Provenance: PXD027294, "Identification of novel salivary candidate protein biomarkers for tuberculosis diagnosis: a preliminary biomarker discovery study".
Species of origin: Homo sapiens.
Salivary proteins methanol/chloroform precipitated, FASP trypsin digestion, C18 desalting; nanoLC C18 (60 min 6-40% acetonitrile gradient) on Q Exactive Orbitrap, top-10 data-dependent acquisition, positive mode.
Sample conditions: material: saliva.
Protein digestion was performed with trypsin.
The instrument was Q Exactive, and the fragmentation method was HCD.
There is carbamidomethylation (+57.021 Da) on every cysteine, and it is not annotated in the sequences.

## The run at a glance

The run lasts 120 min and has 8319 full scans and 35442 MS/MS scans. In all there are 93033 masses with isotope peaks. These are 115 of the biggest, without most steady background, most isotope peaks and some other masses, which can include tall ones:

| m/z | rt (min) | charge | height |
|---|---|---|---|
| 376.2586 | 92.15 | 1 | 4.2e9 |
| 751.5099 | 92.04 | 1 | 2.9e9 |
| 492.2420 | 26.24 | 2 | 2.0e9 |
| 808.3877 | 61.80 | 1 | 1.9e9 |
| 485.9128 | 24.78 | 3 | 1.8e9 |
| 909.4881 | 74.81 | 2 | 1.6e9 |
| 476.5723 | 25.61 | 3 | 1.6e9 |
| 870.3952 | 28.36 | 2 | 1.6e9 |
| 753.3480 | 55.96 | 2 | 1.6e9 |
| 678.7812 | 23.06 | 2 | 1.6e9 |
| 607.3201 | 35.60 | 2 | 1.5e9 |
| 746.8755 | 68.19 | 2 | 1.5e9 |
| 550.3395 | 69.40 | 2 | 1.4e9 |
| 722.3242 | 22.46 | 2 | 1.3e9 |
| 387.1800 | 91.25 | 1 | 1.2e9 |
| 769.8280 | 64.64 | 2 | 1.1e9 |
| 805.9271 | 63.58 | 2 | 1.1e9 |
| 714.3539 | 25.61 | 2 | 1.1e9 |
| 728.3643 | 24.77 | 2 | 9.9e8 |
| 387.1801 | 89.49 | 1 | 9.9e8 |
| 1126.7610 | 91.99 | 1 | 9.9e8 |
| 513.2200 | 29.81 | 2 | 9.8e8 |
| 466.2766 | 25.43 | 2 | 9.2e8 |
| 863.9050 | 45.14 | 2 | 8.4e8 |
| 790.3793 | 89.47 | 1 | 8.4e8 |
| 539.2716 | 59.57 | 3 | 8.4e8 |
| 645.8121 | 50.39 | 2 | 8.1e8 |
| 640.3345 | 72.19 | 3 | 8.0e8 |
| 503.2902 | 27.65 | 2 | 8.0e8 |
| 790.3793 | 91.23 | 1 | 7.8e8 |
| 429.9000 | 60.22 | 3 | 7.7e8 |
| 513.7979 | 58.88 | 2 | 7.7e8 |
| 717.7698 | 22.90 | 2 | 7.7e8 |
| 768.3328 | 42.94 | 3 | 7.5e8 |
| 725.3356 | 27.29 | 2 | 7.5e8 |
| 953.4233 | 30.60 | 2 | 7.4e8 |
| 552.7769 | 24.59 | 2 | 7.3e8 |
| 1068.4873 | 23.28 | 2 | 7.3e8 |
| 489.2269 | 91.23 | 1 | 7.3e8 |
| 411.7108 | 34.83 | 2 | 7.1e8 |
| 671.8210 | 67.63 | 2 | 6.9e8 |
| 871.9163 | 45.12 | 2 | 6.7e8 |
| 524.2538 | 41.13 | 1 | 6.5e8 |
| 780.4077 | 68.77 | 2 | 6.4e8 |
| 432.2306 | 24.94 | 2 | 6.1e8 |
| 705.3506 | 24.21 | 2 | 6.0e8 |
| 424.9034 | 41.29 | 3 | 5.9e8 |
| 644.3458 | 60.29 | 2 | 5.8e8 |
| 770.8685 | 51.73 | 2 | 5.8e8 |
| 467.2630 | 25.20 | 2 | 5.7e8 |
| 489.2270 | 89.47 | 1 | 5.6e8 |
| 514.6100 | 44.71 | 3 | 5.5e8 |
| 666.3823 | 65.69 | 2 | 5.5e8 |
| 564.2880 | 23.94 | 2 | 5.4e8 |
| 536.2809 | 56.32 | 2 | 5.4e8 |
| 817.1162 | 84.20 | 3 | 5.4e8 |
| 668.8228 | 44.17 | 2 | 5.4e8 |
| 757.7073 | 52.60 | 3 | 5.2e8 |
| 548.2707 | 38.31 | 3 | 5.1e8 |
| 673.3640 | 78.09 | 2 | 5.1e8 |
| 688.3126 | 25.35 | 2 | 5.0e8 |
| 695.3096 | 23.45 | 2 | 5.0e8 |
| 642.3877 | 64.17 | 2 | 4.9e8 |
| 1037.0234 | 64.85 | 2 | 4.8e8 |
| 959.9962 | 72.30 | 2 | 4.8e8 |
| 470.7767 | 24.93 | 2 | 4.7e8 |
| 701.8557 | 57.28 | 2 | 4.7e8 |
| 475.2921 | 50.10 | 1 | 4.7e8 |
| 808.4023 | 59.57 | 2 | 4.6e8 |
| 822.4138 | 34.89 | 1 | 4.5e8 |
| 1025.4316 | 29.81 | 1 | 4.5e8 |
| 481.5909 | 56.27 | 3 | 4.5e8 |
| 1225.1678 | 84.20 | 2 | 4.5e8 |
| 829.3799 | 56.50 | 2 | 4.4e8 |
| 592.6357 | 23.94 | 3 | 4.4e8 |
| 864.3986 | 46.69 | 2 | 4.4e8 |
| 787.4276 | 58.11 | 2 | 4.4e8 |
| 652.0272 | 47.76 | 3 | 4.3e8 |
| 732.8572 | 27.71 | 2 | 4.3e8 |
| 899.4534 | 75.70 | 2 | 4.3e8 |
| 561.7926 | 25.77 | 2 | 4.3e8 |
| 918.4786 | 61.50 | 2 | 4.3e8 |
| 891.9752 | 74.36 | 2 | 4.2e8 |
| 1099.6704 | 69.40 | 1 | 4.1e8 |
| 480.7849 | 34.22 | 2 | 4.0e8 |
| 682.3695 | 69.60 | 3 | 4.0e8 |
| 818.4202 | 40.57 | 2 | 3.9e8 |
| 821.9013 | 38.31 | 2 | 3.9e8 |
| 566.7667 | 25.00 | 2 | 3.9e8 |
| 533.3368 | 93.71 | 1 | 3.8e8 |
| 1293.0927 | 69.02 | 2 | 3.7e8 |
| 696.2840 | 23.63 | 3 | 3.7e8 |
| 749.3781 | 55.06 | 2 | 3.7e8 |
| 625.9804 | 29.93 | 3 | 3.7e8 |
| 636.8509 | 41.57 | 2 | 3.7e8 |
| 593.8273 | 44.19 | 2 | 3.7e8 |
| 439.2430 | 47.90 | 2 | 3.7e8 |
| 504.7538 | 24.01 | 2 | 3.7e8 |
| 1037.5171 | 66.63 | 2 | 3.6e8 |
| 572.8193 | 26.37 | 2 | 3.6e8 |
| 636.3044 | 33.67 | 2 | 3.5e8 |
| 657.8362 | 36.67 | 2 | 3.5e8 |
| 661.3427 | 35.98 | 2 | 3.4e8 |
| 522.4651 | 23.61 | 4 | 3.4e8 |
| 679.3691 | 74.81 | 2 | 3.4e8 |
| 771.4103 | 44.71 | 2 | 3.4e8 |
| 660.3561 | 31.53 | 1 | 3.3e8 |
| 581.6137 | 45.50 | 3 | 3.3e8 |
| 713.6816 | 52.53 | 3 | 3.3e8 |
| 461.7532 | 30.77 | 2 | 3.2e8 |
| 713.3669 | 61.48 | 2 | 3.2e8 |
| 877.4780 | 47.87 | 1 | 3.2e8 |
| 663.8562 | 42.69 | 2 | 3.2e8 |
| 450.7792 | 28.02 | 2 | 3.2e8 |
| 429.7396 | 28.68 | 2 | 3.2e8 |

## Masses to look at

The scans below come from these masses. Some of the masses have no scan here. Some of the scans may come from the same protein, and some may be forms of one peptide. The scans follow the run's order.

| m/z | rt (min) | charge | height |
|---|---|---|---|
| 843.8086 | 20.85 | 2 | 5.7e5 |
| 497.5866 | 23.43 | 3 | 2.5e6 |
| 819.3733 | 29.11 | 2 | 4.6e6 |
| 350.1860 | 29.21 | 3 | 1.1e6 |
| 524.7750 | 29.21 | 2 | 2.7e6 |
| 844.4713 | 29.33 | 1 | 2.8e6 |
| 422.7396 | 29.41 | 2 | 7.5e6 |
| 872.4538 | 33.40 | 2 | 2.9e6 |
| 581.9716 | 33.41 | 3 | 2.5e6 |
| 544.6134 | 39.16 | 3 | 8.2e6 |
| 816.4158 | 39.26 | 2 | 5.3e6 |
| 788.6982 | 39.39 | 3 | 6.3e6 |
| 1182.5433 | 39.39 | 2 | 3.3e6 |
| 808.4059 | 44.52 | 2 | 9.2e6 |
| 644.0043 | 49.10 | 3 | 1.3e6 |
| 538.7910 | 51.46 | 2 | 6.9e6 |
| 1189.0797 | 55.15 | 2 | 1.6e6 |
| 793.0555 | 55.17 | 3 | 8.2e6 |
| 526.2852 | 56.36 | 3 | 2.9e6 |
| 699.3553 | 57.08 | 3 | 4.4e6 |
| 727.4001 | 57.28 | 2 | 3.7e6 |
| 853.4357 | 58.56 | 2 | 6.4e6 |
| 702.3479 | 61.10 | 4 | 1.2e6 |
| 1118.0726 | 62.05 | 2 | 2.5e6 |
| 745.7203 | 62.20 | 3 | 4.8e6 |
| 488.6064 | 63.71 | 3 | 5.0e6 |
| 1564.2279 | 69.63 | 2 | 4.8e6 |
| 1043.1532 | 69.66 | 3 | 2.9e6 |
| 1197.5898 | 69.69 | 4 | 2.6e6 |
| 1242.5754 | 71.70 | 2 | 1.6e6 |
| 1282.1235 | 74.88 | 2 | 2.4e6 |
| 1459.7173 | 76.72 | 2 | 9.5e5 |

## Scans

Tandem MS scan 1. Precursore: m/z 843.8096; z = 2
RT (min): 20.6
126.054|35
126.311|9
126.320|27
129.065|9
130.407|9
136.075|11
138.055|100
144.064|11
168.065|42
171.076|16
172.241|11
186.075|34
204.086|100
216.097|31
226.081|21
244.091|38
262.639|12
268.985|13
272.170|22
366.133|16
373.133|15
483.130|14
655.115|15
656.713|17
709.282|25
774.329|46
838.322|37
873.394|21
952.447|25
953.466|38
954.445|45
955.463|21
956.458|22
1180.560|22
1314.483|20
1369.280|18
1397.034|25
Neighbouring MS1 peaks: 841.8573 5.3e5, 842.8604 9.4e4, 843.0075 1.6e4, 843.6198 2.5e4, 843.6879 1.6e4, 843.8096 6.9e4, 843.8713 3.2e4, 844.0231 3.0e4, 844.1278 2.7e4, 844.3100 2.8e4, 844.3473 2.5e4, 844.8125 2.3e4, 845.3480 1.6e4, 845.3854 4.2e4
Peptide matches: {"NEEDDM[Oxidation]VEM[Oxidation]EEER": "good, 90%"}
Protein: Nucleobindin-2 (NUCB2, P80303)
Peaks accounted for:
216.097,a2
226.081,b2-H2O
244.091,b2
373.133,b3
709.282,y5
774.329,y6-CH4SO
838.322,y6
873.394,y7-CH4SO
1314.483,y10

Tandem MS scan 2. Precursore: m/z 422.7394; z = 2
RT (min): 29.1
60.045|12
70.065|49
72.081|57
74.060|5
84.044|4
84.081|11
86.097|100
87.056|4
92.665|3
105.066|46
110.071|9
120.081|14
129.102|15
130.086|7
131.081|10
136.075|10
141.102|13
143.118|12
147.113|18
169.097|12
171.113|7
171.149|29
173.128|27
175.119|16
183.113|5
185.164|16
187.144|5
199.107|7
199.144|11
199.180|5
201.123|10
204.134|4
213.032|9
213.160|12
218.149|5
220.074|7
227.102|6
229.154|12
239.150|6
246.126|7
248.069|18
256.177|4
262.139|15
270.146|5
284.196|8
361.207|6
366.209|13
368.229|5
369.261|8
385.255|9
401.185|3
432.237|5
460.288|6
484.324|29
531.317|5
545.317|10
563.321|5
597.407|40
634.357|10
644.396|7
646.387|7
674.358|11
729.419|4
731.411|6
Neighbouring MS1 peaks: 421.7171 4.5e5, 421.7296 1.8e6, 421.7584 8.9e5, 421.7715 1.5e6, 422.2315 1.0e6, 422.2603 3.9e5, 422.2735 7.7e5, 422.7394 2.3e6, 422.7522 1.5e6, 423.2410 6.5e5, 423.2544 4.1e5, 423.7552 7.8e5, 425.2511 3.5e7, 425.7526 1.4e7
Peptide matches: {"SCLVRPL": "good, 90%"}
Protein: Aldehyde dehydrogenase, dimeric NADP-preferring (ALDH3A1, P30838)
Peaks accounted for:
60.045,a1
70.065,imm. P
72.081,imm. V
86.097,imm. L/I
220.074,a2
229.154,y2
248.069,b2
368.229,y3-NH3
369.261,int. LVR
385.255,y3
484.324,y4
597.407,y5

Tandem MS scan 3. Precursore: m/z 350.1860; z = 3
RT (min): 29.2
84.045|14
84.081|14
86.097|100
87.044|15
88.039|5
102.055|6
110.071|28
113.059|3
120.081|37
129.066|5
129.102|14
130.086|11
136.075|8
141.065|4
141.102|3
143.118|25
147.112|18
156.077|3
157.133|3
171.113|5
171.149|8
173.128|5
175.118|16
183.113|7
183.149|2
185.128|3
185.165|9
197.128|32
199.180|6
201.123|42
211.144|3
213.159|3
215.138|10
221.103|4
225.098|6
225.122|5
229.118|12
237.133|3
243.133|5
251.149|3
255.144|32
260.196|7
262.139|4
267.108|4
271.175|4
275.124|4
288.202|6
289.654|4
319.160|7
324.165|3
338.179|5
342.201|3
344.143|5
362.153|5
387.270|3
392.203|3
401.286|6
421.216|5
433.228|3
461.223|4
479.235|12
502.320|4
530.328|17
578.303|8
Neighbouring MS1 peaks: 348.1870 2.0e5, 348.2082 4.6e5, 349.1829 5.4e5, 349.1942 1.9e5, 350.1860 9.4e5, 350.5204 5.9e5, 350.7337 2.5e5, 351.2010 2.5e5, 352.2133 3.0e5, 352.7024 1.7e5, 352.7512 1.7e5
Peptide matches: {"ELDLVSHHV": "good, 85%"}
Protein: Nucleobindin-2 (NUCB2, P80303)
Peaks accounted for:
84.045,imm. E-H2O
86.097,imm. L/I
88.039,imm. D
102.055,a1
110.071,imm. H
215.138,a2
225.122,b2-H2O
237.133,y2-H2O
243.133,b2
255.144,y2
289.654,y5(2+)
324.165,int. VSH
342.201,int. LDL
392.203,y3
461.223,y4-H2O
479.235,y4
578.303,y5

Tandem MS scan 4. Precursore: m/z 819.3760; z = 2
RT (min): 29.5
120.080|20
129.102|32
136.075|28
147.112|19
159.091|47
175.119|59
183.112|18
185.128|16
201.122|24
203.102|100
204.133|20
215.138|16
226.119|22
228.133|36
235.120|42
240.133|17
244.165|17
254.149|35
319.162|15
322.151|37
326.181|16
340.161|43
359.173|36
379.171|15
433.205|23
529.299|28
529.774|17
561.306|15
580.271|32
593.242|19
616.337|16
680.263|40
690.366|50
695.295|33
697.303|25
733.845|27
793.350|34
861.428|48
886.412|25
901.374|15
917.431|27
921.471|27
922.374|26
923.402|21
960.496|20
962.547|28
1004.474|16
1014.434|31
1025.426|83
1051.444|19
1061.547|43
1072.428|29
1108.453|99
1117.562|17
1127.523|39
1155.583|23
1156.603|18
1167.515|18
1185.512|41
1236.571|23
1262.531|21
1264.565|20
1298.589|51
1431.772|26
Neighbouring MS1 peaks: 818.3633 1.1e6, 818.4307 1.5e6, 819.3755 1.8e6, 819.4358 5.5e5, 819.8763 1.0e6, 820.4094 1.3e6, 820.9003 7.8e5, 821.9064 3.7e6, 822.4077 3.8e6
Peptide matches: {"GNPGSHFCGGTLIHPS": "good, 85%"}
Protein: Myeloblastin (PRTN3, P24158)
Peaks accounted for:
120.080,imm. F
203.102,y2
322.151,y3-H2O
340.161,y3
379.171,int. PGSH
697.303,b7
733.845,y14(2+)
1072.428,b11
1185.512,b12
1298.589,b13

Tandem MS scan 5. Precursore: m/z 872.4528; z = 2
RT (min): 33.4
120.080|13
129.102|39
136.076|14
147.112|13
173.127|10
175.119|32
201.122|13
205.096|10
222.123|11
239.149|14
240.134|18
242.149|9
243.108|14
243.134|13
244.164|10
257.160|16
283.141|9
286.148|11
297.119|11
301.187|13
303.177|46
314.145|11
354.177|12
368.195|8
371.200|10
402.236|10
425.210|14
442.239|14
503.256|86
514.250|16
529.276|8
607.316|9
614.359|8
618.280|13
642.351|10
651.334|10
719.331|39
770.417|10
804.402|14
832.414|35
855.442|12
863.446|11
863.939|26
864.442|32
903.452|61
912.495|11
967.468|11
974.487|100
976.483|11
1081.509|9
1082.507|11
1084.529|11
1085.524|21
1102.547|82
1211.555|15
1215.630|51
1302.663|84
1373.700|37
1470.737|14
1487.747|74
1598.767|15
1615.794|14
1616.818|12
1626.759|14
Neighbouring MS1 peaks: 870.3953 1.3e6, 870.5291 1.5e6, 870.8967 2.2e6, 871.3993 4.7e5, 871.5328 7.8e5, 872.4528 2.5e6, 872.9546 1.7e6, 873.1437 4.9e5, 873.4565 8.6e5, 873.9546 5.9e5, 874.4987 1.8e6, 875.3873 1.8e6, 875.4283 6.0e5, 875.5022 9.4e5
Peptide matches: {"KQNASLQAAITDAEQR": "firm, 99%"}
Protein: Keratin, type II cytoskeletal 78 (KRT78, Q8N1N4) (or a close relative), a common contaminant
Peaks accounted for:
173.127,int. SL-CO
175.119,y1
201.122,int. SL
239.149,b2-H2O
240.134,b2-NH3
242.149,int. LQ
243.108,int. QN
257.160,b2
286.148,y2-NH3
303.177,y2
314.145,int. QNA
354.177,b3-NH3
371.200,b3
425.210,b4-NH3
442.239,b4
503.256,y4
529.276,b5
614.359,a6
618.280,y5
642.351,b6
719.331,y6
770.417,b7
832.414,y7
863.446,prec-H2O(2+)
863.939,prec-NH3(2+)
864.442,prec-NH3(2+)+i
903.452,y8
912.495,b9
974.487,y9
1084.529,y10-H2O
1085.524,y10-NH3
1102.547,y10
1215.630,y11
1302.663,y12
1373.700,y13
1487.747,y14
1598.767,y15-NH3
1615.794,y15

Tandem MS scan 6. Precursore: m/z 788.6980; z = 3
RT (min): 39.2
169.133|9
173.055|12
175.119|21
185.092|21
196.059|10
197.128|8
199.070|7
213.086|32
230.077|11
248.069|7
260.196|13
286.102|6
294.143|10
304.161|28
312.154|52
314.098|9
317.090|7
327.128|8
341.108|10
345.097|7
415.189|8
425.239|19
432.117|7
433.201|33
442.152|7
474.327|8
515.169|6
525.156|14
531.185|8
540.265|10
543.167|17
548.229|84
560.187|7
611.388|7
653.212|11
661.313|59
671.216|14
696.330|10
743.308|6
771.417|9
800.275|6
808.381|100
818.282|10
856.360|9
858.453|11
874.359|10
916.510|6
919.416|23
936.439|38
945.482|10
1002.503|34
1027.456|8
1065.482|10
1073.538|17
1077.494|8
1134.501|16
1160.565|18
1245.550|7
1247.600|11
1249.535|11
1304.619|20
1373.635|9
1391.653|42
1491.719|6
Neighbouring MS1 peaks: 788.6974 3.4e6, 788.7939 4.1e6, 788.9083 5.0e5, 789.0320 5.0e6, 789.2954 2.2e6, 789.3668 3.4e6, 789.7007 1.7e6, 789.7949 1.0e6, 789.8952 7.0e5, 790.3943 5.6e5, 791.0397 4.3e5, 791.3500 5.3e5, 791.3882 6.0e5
Peptide matches: {"DPVLDSCSVSGSSAGSSCHTILK": "firm, 99%"}
Protein: Keratin, type II cytoskeletal 78 (KRT78, Q8N1N4) (or a close relative), a common contaminant
Peaks accounted for:
185.092,a2
213.086,b2
260.196,y2
294.143,b3-H2O
312.154,b3
425.239,b4
474.327,y4
540.265,b5
611.388,y5
696.330,y14(2+)
771.417,y6
858.453,y7
874.359,b8
945.482,y8
1002.503,y9
1073.538,y10
1160.565,y11
1247.600,y12
1304.619,y13
1373.635,y14-H2O
1391.653,y14

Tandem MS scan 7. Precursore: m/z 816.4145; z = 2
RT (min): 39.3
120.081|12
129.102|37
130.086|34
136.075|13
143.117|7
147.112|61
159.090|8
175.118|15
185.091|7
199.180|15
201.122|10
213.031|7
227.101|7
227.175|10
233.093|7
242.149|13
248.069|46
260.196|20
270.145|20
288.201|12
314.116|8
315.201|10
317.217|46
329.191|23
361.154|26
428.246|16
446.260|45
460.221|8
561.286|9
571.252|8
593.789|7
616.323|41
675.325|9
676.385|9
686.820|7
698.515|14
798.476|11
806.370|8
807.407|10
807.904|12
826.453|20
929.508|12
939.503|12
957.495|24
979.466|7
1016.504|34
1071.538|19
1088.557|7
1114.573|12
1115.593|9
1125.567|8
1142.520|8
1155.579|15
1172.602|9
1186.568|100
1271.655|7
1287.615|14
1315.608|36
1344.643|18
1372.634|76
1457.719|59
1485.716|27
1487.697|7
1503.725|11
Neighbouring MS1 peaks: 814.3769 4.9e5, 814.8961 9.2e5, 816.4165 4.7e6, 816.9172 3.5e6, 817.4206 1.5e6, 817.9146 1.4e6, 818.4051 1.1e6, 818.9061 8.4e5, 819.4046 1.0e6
Compared with scan 2, this peptide measures about 787.35 Da heavier. Recurring here: that scan's b2. Moved by the same mass: that scan's y2 to 1016.504 (y9 here), y3 to 1172.602 (y10 here).
Peptide matches: {"SCLVRPLMNDEGLK": "firm, 99%"}
Protein: Aldehyde dehydrogenase, dimeric NADP-preferring (ALDH3A1, P30838)
Peaks accounted for:
129.102,y1-H2O
130.086,y1-NH3
147.112,y1
248.069,b2
260.196,y2
317.217,y3
361.154,b3
428.246,y4-H2O
446.260,y4
460.221,b4
561.286,y5
571.252,int. PLMND
593.789,b10(2+)
616.323,b5
675.325,y6
686.820,b12(2+)
806.370,y7
807.407,prec-H2O(2+)
807.904,prec-NH3(2+)
826.453,b7
929.508,a8
957.495,b8
1016.504,y9
1071.538,b9
1155.579,y10-NH3
1172.602,y10
1186.568,b10
1287.615,a11
1315.608,b11
1344.643,a12
1372.634,b12
1457.719,a13
1485.716,b13

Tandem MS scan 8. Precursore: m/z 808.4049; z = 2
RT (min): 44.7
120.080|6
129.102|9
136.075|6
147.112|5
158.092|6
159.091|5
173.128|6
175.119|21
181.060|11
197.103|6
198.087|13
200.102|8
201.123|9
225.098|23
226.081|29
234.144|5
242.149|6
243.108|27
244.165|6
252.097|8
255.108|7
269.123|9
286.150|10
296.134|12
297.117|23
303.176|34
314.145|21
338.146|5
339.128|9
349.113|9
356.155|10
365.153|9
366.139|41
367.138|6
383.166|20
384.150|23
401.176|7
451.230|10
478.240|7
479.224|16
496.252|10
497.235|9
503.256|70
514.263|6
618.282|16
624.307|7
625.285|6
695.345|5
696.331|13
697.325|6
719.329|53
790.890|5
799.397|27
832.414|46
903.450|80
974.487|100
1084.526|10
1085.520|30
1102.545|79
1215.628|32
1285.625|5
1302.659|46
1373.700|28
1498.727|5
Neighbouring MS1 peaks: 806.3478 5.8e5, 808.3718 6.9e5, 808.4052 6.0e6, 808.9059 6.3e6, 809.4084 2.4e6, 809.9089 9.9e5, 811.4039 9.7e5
Relative to scan 5, this peptide measures about 128.10 Da lighter. Recurring here: that scan's y6, y7, y8, y9, y10, y11, y12 and y13. Moved by the same mass: that scan's b3 to 243.108 (b2 here), b4 to 314.145 (b3 here), b5 to 401.176 (b4 here), b6 to 514.263 (b5 here).
Peptide matches: {"QNASLQAAITDAEQR": "firm, 99%"}
Protein: Keratin, type II cytoskeletal 78 (KRT78, Q8N1N4) (or a close relative), a common contaminant
Peaks accounted for:
158.092,y1-NH3
173.128,int. SL-CO
175.119,y1
200.102,int. QA
201.123,int. SL
225.098,b2-H2O
226.081,b2-NH3
242.149,int. LQ
243.108,b2
286.150,a3
296.134,b3-H2O
297.117,b3-NH3
303.176,y2
314.145,b3
383.166,b4-H2O
384.150,b4-NH3
401.176,b4
496.252,b5-H2O
497.235,b5-NH3
503.256,y4
514.263,b5
618.282,y5
624.307,b6-H2O
695.345,b7-H2O
696.331,b7-NH3
719.329,y6
799.397,prec-H2O(2+)
832.414,y7
903.450,y8
974.487,y9
1084.526,y10-H2O
1085.520,y10-NH3
1102.545,y10
1215.628,y11
1285.625,y12-NH3
1302.659,y12
1373.700,y13

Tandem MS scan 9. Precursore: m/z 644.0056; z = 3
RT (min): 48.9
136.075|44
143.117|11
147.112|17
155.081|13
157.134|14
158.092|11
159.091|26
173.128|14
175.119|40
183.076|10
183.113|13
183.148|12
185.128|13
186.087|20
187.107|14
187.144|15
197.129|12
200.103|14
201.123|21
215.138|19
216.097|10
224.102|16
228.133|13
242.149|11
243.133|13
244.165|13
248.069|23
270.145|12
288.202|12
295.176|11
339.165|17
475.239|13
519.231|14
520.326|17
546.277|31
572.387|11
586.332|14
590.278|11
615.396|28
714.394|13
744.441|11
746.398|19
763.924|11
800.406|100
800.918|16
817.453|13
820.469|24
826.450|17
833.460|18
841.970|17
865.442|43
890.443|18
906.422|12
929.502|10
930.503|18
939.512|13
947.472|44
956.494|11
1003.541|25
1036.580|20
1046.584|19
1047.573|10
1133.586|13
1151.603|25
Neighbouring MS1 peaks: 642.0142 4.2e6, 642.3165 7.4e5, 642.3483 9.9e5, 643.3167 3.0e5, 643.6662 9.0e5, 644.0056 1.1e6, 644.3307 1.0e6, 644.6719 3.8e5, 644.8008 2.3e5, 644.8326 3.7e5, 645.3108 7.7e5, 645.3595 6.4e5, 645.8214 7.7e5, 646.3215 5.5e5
Peptide matches: no peptide assigned

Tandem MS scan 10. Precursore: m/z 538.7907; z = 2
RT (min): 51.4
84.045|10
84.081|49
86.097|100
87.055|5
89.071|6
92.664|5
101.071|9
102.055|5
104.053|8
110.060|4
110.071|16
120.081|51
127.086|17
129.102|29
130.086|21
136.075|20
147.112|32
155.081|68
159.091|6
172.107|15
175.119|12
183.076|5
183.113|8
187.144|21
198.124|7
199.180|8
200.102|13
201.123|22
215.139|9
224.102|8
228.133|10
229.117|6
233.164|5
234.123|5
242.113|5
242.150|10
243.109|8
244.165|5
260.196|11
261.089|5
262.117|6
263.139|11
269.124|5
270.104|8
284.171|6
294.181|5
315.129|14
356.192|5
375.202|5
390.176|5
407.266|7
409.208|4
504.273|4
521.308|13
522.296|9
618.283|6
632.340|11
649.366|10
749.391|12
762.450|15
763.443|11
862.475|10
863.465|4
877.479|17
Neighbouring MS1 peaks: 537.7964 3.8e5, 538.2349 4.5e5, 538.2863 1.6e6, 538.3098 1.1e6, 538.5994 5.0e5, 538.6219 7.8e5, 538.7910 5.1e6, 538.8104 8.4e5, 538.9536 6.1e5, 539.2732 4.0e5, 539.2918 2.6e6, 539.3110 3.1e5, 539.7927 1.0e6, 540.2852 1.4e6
Peptide matches: {"QLGEQNFIK": "firm, 99%"}
Protein: Dynein axonemal heavy chain 2 (DNAH2, Q9P225)
Peaks accounted for:
84.045,imm. E-H2O
84.081,imm. K-NH3
86.097,imm. L/I
87.055,imm. N
101.071,a1
102.055,imm. E
120.081,imm. F
129.102,y1-H2O
130.086,y1-NH3
147.112,y1
242.150,b2
260.196,y2
315.129,int. GEQ
375.202,int. NFI
390.176,int. QNF
407.266,y3
521.308,y4
632.340,y5-NH3
649.366,y5

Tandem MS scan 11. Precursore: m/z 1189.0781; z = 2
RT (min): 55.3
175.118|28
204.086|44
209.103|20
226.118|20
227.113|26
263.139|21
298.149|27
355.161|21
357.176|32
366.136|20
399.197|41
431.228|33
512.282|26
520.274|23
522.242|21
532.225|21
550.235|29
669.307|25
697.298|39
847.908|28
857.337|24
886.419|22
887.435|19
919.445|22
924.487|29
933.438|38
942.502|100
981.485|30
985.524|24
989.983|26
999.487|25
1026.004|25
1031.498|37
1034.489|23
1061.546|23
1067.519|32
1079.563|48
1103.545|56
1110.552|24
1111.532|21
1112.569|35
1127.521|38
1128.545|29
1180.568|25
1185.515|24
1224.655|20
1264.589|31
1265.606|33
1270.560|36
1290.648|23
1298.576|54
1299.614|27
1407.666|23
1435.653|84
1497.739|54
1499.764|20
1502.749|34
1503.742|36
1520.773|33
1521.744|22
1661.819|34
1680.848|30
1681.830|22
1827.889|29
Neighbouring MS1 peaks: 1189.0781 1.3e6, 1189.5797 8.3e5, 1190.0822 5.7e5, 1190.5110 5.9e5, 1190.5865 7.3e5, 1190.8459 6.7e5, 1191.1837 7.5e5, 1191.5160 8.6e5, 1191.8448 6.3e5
Relative to scan 4, this peptide measures about 739.40 Da heavier. Shared peaks include that scan's b7, b12 and b13. Shifted by that mass, divided by the ion's charge: that scan's y2 to 942.502 (y9 here), y3 to 1079.563 (y10 here), y14(2+) to 1103.545 (y21(2+) here).
Peptide matches: {"GNPGSHFCGGTLIHPSFVLTAAH": "firm, 99%"}
Protein: Myeloblastin (PRTN3, P24158)
Peaks accounted for:
209.103,y2-H2O
227.113,y2
298.149,y3
399.197,y4
431.228,int. PSFV
512.282,y5
522.242,a6
532.225,b6-H2O
550.235,b6
669.307,a7
697.298,b7
857.337,b8
924.487,y9-H2O
933.438,b18(2+)
942.502,y9
989.983,b19(2+)
1031.498,b20-H2O(2+)
1061.546,y10-H2O
1067.519,b21-NH3(2+)
1079.563,y10
1103.545,y21(2+)
1111.532,b22(2+)
1180.568,prec-NH3(2+)
1185.515,b12
1298.576,b13
1435.653,b14
1680.848,y16

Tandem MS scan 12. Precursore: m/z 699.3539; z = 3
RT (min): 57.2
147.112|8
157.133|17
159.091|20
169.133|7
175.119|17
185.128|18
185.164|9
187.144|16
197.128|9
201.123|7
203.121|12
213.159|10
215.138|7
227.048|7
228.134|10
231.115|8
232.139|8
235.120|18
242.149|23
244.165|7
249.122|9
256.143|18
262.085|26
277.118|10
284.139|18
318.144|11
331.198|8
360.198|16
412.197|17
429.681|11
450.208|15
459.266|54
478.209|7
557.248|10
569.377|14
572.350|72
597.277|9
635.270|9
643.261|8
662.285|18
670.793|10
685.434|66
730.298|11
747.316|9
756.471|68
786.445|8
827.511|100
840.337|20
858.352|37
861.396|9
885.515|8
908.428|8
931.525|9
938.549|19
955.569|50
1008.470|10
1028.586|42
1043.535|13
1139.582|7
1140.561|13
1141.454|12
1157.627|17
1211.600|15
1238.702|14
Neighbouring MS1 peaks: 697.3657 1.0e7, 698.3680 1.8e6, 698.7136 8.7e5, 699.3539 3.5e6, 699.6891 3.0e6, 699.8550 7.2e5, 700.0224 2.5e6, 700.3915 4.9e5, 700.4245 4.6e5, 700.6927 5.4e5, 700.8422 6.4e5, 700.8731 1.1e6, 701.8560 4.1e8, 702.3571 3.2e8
Peptide matches: {"TCFPHSQPWQAALLVQGR": "firm, 99%"}
Protein: Kallikrein-13 (KLK13, Q9UKR3)
Peaks accounted for:
157.133,int. AL-CO
159.091,imm. W
175.119,y1
185.128,int. AL
185.164,int. LV-CO
213.159,int. LV
228.134,int. VQ
232.139,y2
235.120,int. PH
256.143,int. PW-CO
262.085,b2
284.139,int. PW
360.198,y3
412.197,int. QPW
429.681,b7(2+)
450.208,int. PHSQ
459.266,y4
478.209,b8(2+)
572.350,y5
635.270,b10(2+)
643.261,b5
662.285,b11-NH3(2+)
670.793,b11(2+)
685.434,y6
730.298,b6
756.471,y7
827.511,y8
840.337,b7-H2O
858.352,b7
938.549,y9-NH3
955.569,y9
1238.702,y11

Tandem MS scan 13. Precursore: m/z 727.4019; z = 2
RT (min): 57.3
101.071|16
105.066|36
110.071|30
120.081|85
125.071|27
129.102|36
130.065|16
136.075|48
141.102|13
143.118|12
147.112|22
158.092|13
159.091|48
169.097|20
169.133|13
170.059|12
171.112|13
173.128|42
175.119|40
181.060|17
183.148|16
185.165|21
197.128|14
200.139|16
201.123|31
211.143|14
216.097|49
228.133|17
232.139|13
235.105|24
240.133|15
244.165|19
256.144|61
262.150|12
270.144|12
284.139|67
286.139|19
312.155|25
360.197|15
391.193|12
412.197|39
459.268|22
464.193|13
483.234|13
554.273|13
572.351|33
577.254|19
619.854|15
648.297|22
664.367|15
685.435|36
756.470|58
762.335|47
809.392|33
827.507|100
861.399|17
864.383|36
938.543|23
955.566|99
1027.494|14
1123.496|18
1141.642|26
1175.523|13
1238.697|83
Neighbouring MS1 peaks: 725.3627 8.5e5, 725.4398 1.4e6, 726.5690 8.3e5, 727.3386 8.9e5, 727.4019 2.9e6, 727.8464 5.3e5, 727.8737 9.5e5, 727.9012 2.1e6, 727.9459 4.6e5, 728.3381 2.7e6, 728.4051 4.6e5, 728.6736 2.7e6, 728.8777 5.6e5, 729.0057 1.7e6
Against scan 12, the neutral mass is about 642.25 Da lighter. The peaks in common include scan 12's y3, y4, y5, y6, y7, y8, y9 and y11. Shifted by that mass: scan 12's b7 to 216.097 (b2 here).
Peptide matches: {"SQPWQAALLVQGR": "firm, 99%"}
Protein: Kallikrein-13 (KLK13, Q9UKR3)
Peaks accounted for:
101.071,imm. Q
158.092,y1-NH3
159.091,imm. W
175.119,y1
216.097,b2
232.139,y2
360.197,y3
412.197,int. QPW
459.268,y4
483.234,int. PWQA
554.273,int. PWQAA
572.351,y5
619.854,y11(2+)
685.435,y6
756.470,y7
827.507,y8
938.543,y9-NH3
955.566,y9
1141.642,y10
1238.697,y11

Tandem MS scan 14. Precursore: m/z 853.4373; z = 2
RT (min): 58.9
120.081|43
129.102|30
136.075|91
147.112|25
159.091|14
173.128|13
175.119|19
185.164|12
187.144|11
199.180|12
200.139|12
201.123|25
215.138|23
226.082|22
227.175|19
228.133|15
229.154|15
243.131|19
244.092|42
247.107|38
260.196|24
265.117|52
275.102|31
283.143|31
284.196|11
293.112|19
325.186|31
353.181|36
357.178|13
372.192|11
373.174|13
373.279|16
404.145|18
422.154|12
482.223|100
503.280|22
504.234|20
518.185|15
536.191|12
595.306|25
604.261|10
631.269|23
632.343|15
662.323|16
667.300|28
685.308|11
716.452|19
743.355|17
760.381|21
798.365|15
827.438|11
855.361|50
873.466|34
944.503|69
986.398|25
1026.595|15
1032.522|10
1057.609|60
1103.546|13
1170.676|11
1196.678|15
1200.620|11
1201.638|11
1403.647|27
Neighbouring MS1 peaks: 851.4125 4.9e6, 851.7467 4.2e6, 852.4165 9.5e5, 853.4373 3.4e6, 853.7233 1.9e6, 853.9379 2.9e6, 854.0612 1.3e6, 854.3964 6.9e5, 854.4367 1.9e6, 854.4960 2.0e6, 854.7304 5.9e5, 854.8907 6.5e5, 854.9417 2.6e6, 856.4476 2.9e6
Peptide matches: {"EYENIIALQENELK": "firm, 99%"}
Protein: Nucleobindin-2 (NUCB2, P80303)
Peaks accounted for:
129.102,y1-H2O
136.075,imm. Y
147.112,y1
260.196,y2
265.117,a2
275.102,b2-H2O
293.112,b2
357.178,int. ENI
404.145,b3-H2O
422.154,b3
503.280,y4
518.185,b4-H2O
631.269,b5-H2O
743.355,y6-NH3
760.381,y6
873.466,y7
944.503,y8
1170.676,y10

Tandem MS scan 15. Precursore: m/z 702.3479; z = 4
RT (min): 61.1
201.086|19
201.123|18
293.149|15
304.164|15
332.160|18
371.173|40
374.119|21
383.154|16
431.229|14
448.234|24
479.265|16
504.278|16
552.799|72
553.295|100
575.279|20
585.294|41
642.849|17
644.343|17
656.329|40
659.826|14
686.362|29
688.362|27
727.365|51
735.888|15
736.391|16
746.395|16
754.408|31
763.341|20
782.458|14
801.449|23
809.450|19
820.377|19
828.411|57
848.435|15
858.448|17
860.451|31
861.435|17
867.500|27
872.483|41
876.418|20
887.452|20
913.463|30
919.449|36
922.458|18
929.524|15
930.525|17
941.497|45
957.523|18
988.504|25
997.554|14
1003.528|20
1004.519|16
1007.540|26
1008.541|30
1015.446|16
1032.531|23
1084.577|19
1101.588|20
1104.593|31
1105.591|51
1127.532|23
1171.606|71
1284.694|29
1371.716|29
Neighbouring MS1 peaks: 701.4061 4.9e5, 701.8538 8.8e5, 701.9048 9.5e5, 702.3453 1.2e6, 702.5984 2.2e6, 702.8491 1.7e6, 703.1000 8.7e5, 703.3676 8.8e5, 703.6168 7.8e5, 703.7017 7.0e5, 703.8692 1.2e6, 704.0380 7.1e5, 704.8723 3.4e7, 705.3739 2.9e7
Relative to scan 11, the neutral mass is about 429.22 Da heavier. Shifted by that mass: that scan's y2 to 656.329 (y5 here), y3 to 727.365 (y6 here), y4 to 828.411 (y7 here), y5 to 941.497 (y8 here), y9 to 1371.716 (y12 here).
Peptide matches: {"GNPGSHFCGGTLIHPSFVLTAAHCLR": "good, 90%"}
Protein: Myeloblastin (PRTN3, P24158)
Peaks accounted for:
293.149,y4(2+)
332.160,int. PSF
431.229,int. PSFV
448.234,y3
585.294,y4
656.329,y5
686.362,y12(2+)
727.365,y6
828.411,y7
941.497,y8
1371.716,y12

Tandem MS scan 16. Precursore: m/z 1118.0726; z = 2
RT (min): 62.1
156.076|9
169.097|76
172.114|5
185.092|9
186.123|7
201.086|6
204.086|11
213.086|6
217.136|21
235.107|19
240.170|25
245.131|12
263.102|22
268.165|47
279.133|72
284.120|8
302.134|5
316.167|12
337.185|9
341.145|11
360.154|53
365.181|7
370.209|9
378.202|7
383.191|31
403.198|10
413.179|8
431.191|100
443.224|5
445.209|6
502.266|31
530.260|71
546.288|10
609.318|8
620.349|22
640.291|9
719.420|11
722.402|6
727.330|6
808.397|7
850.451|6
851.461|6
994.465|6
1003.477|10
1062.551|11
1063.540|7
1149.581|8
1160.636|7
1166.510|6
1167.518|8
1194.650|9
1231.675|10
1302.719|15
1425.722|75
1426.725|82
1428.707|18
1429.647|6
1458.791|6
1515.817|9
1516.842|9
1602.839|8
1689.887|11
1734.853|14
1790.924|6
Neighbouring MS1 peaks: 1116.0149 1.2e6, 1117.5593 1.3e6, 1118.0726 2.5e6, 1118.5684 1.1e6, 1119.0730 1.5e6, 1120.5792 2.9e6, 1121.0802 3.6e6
Peptide matches: {"MIAETSSGGVAANDVIVHITLH": "firm, 99%"}
Protein: Aldehyde dehydrogenase, dimeric NADP-preferring (ALDH3A1, P30838)
Peaks accounted for:
156.076,y1
217.136,a2
245.131,b2
316.167,b3
370.209,y3
445.209,b4
620.349,y5
719.420,y6
1160.636,y10
1231.675,y11
1302.719,y12
1458.791,y14
1515.817,y15
1602.839,y16
1689.887,y17
1734.853,b18-H2O
1790.924,y18

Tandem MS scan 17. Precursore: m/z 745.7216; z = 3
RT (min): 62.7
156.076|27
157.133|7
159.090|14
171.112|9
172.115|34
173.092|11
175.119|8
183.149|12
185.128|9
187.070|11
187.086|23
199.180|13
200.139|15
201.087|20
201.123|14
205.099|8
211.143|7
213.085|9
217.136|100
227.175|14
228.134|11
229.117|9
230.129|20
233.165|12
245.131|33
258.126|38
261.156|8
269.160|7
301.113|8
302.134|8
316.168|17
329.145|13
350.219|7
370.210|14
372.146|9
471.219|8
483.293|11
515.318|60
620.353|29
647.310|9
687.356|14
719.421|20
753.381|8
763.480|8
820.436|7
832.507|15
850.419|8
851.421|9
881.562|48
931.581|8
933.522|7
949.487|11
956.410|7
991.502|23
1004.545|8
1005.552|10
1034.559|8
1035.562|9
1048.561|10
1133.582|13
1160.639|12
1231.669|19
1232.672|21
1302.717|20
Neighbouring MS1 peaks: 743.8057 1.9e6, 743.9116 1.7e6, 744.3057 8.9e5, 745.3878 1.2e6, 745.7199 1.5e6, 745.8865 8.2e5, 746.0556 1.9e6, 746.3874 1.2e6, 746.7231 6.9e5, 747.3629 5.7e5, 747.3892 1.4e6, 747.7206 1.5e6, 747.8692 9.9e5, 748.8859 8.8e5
Same neutral mass as scan 16, in a different charge state. The peaks in common include that scan's b3, y1, y3, y5, y6, y10, y11 and y12.
Peptide matches: {"MIAETSSGGVAANDVIVHITLH": "firm, 99%"}
Protein: Aldehyde dehydrogenase, dimeric NADP-preferring (ALDH3A1, P30838)
Peaks accounted for:
156.076,y1
217.136,a2
228.134,int. GVA
245.131,b2
269.160,y2
301.113,int. AND
302.134,int. AET
316.168,b3
329.145,int. NDV
350.219,int. IVH
370.210,y3
483.293,y4
620.353,y5
719.421,y6
832.507,y7
931.581,y8
1160.639,y10
1231.669,y11
1232.672,y11+i
1302.717,y12

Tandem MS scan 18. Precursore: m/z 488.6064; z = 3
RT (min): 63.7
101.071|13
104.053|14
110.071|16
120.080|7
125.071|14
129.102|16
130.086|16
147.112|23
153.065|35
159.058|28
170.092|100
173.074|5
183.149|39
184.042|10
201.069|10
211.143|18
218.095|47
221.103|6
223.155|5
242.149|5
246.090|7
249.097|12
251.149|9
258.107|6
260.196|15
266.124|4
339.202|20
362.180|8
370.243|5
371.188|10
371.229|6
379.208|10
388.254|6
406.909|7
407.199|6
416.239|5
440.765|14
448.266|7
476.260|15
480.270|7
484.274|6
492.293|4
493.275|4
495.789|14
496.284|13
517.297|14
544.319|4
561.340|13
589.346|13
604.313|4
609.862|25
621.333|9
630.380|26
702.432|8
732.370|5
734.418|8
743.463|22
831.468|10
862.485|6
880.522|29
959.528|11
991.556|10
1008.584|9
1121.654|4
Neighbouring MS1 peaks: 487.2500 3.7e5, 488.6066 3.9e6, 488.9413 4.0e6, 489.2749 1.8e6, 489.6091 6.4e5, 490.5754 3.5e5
Peptide matches: {"NMPLQHLLEQIK": "firm, 99%"}
Protein: Desmoplakin (DSP, P15924)
Peaks accounted for:
101.071,imm. Q
104.053,imm. M
110.071,imm. H
129.102,y1-H2O
130.086,y1-NH3
147.112,y1
218.095,a2
246.090,b2
260.196,y2
339.202,int. PLQ
370.243,y3-H2O
371.188,int. LEQ
371.229,y3-NH3
379.208,int. LQH
388.254,y3
406.909,y10(3+)
440.765,y7(2+)
476.260,int. PLQH
484.274,int. LLEQ
492.293,int. LQHL
493.275,int. HLLE
495.789,y8-H2O(2+)
496.284,y8-NH3(2+)
517.297,y4
561.340,y9(2+)
589.346,int. PLQHL
609.862,y10(2+)
630.380,y5
702.432,int. PLQHLL
743.463,y6
880.522,y7
991.556,y8-NH3
1008.584,y8
1121.654,y9

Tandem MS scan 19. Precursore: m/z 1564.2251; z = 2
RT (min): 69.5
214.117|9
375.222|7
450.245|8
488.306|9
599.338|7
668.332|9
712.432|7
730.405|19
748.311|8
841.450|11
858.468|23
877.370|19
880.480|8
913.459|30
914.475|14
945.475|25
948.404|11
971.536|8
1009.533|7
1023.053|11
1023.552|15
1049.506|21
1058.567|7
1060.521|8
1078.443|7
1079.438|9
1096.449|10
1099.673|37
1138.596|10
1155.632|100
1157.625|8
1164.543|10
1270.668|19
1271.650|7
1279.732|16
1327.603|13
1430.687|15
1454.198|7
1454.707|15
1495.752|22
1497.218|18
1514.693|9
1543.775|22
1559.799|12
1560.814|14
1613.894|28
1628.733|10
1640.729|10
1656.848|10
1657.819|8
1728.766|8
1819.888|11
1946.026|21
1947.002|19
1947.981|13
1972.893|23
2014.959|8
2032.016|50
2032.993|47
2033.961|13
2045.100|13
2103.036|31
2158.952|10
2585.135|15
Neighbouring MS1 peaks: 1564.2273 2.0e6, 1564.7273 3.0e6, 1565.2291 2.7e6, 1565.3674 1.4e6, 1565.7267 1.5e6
Peptide matches: {"FMNSGQTCVAPDYILCDPSIQNQIVEK": "firm, 99%"}
Protein: Aldehyde dehydrogenase, dimeric NADP-preferring (ALDH3A1, P30838)
Peaks accounted for:
375.222,y3
488.306,y4
599.338,y5-NH3
668.332,int. PSIQNQ
730.405,y6
748.311,b7-H2O
858.468,y7
1058.567,y9
1078.443,b10-H2O
1079.438,b10-H2O+i
1096.449,b10
1138.596,y10-NH3
1155.632,y10
1270.668,y11
1430.687,y12
1543.775,y13
1656.848,y14
2014.959,y17-NH3
2032.016,y17
2103.036,y18

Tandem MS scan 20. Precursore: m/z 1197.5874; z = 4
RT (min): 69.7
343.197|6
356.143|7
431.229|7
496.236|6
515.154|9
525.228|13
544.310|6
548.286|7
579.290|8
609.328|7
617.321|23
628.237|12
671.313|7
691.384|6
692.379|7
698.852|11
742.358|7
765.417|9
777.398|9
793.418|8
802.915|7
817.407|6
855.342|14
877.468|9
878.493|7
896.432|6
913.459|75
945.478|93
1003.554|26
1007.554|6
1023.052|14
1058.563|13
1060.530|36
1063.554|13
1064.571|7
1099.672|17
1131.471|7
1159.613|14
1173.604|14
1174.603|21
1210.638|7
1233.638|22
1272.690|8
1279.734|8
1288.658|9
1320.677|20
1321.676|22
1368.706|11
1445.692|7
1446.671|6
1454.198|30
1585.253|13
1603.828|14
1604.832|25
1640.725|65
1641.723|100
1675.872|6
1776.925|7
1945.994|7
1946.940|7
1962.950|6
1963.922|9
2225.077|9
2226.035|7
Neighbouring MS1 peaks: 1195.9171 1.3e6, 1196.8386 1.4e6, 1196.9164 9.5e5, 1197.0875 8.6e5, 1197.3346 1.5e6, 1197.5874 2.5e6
Peptide matches: {"LMNLHQDVVTIM[Oxidation]TNSYEVFKNDGPEIQQQWMLYMIRLDR via the M+2 peak": "speculative, 25%", "LM[Oxidation]NLHQDVVTIMTNSYEVFKNDGPEIQQQWMLYMIRLDR via the M+2 peak": "speculative, 15%", "LMN[Deamidated]LHQDVVTIM[Oxidation]TNSYEVFKNDGPEIQQQWMLYMIRLDR via the M+1 peak": "speculative, 5%", "LMNLHQDVVTIM[Oxidation]TNSYEVFKN[Deamidated]DGPEIQQQWMLYMIRLDR via the M+1 peak": "speculative, 5%"}
Protein: Dynein axonemal heavy chain 2 (DNAH2, Q9P225), if the peptide is right
Peaks accounted for (best match):
609.328,b5
698.852,y10(2+)
1060.530,y16(2+)
1210.638,y9
1446.671,b25(2+)

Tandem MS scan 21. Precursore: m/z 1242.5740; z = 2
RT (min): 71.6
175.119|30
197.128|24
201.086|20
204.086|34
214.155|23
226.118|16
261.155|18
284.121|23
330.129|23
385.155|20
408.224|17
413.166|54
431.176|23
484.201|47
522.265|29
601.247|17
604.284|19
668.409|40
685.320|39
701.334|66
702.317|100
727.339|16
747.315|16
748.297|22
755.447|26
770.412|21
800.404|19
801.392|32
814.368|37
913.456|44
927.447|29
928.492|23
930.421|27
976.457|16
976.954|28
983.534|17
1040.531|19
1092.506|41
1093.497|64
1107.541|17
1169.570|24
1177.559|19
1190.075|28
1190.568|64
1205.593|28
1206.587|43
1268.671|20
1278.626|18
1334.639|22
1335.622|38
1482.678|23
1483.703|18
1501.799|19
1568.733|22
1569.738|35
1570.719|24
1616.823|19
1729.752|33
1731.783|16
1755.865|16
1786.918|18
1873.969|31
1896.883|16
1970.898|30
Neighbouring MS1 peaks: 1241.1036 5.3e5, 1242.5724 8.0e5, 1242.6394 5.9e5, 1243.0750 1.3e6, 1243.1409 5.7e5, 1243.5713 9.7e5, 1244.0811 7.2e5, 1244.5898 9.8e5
Peptide matches: {"[Acetyl]-SAETASGPTEDQVEILEYNFNK": "firm, 99%"}
Protein: Homeodomain-only protein (HOPX, Q9BPY8)
Peaks accounted for:
201.086,b2
261.155,y2
330.129,b3
408.224,y3
413.166,b4-H2O
431.176,b4
484.201,b5-H2O
522.265,y4
685.320,y5
814.368,y6
927.447,y7
1040.531,y8
1169.570,y9

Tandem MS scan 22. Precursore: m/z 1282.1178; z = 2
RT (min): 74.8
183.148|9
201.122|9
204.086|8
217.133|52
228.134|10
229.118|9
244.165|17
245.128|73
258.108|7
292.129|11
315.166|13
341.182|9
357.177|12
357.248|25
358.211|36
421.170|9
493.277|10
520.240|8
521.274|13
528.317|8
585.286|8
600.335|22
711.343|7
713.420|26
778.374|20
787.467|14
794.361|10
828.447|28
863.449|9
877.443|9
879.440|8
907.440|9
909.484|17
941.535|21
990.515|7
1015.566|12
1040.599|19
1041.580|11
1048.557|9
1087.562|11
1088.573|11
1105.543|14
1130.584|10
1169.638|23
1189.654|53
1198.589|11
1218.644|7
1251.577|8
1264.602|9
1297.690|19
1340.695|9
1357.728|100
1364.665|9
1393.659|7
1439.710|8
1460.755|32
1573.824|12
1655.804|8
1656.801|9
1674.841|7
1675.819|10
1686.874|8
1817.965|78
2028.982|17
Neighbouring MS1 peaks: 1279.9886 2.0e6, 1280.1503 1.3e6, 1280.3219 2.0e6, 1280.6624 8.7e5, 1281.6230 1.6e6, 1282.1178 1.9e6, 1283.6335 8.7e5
Peptide matches: {"TPGTWNHITDQIGMFSFTGLNPK via the M+1 peak": "good, 90%"}
Protein: Aspartate aminotransferase, cytoplasmic (GOT1, P17174)
Peaks accounted for:
228.134,a3
244.165,y2
341.182,y3-NH3
357.177,b4
358.211,y3
528.317,y5
711.343,b13(2+)
794.361,b7
863.449,y8
879.440,a8
907.440,b8
1198.589,y11
1251.577,b11
1364.665,b12
1439.710,y13
1655.804,y15
1656.801,y15+i

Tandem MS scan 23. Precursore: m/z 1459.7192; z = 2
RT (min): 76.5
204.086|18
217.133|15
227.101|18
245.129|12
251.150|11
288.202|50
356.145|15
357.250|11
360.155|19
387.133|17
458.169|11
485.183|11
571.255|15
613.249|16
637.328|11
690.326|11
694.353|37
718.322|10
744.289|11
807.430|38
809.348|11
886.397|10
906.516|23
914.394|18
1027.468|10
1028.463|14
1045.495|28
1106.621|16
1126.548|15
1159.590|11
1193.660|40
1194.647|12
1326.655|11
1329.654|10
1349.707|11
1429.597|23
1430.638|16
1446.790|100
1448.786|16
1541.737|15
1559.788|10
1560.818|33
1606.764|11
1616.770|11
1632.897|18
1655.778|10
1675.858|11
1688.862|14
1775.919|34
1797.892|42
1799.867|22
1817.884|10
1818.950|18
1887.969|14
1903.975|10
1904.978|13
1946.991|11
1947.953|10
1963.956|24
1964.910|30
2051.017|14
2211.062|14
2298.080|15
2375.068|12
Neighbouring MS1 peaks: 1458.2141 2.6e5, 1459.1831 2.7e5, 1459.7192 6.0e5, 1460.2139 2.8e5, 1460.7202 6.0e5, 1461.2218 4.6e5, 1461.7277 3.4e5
Peptide matches: {"FVMTAASCFQSQNPGVSTVVLGAYDLR": "firm, 99%"}
Protein: Azurocidin (AZU1, P20160)
Peaks accounted for:
288.202,y2
637.328,y5
690.326,b7-H2O
694.353,y6
807.430,y7
906.516,y8
1106.621,y10
1193.660,y11
1446.790,y14
1560.818,y15
1775.919,y17
1903.975,y18
1904.978,y18+i
2051.017,y19
2211.062,y20
2298.080,y21

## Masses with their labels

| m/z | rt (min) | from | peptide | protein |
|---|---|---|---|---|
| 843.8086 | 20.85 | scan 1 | NEEDDM[Oxidation]VEM[Oxidation]EEER | NUCB2 |
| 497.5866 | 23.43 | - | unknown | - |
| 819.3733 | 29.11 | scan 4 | GNPGSHFCGGTLIHPS | PRTN3 |
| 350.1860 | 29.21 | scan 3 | ELDLVSHHV | NUCB2 |
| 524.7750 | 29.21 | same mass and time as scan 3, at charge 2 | ELDLVSHHV | NUCB2 |
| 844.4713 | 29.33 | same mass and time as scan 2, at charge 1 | SCLVRPL | ALDH3A1 |
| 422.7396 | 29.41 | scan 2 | SCLVRPL | ALDH3A1 |
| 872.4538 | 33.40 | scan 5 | KQNASLQAAITDAEQR | KRT78 (or a close relative), a contaminant |
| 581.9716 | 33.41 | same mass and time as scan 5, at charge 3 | KQNASLQAAITDAEQR | KRT78 (or a close relative), a contaminant |
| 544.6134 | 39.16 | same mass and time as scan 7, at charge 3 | SCLVRPLMNDEGLK | ALDH3A1 |
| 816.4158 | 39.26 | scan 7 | SCLVRPLMNDEGLK | ALDH3A1 |
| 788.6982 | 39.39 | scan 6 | DPVLDSCSVSGSSAGSSCHTILK | KRT78 (or a close relative), a contaminant |
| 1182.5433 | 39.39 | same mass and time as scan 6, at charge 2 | DPVLDSCSVSGSSAGSSCHTILK | KRT78 (or a close relative), a contaminant |
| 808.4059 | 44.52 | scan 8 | QNASLQAAITDAEQR | KRT78 (or a close relative), a contaminant |
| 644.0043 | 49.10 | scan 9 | unknown | - |
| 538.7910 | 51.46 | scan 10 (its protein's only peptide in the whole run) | QLGEQNFIK | DNAH2 (rests on one peptide) |
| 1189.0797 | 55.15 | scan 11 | GNPGSHFCGGTLIHPSFVLTAAH | PRTN3 |
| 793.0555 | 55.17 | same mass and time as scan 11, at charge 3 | GNPGSHFCGGTLIHPSFVLTAAH | PRTN3 |
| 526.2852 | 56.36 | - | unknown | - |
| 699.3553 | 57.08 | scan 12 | TCFPHSQPWQAALLVQGR | KLK13 |
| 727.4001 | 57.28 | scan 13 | SQPWQAALLVQGR | KLK13 |
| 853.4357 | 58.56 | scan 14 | EYENIIALQENELK | NUCB2 |
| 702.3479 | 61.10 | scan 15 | GNPGSHFCGGTLIHPSFVLTAAHCLR | PRTN3 |
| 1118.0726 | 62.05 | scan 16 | MIAETSSGGVAANDVIVHITLH | ALDH3A1 |
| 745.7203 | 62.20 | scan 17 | MIAETSSGGVAANDVIVHITLH | ALDH3A1 |
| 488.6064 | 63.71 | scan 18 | NMPLQHLLEQIK | DSP |
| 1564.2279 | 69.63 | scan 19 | FMNSGQTCVAPDYILCDPSIQNQIVEK | ALDH3A1 |
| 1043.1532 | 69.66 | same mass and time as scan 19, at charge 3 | FMNSGQTCVAPDYILCDPSIQNQIVEK | ALDH3A1 |
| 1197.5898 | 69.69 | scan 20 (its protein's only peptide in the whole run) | LMNLHQDVVTIM[Oxidation]TNSYEVFKNDGPEIQQQWMLYMIRLDR via the M+2 peak (only a guess) | DNAH2, if the peptide is right (rests on one peptide) |
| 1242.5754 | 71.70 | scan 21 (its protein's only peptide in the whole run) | [Acetyl]-SAETASGPTEDQVEILEYNFNK | HOPX (rests on one peptide) |
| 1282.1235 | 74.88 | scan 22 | TPGTWNHITDQIGMFSFTGLNPK via the M+1 peak | GOT1 |
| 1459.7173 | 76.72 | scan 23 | FVMTAASCFQSQNPGVSTVVLGAYDLR | AZU1 |

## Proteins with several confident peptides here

- Scans 1, 3 and 14: 3 peptides of Nucleobindin-2 (NUCB2, P80303). These scans cover residues 91-99, 282-294 and 349-362 of its 420 residues.
- Scans 2, 7, 16, 17 and 19: 4 peptides of Aldehyde dehydrogenase, dimeric NADP-preferring (ALDH3A1, P30838). These scans cover residues 237-263, 377-398 and 427-440 of its 453 residues.
- Scans 4, 11 and 15: 3 peptides of Myeloblastin (PRTN3, P24158). These scans cover residues 49-74 of its 256 residues.
- Scans 5, 6 and 8: 3 peptides of Keratin, type II cytoskeletal 78 (KRT78, Q8N1N4), a common contaminant. These scans cover residues 348-363 and 485-507 of its 520 residues.
- Scans 12 and 13: 2 peptides of Kallikrein-13 (KLK13, Q9UKR3). These scans cover residues 41-58 of its 277 residues.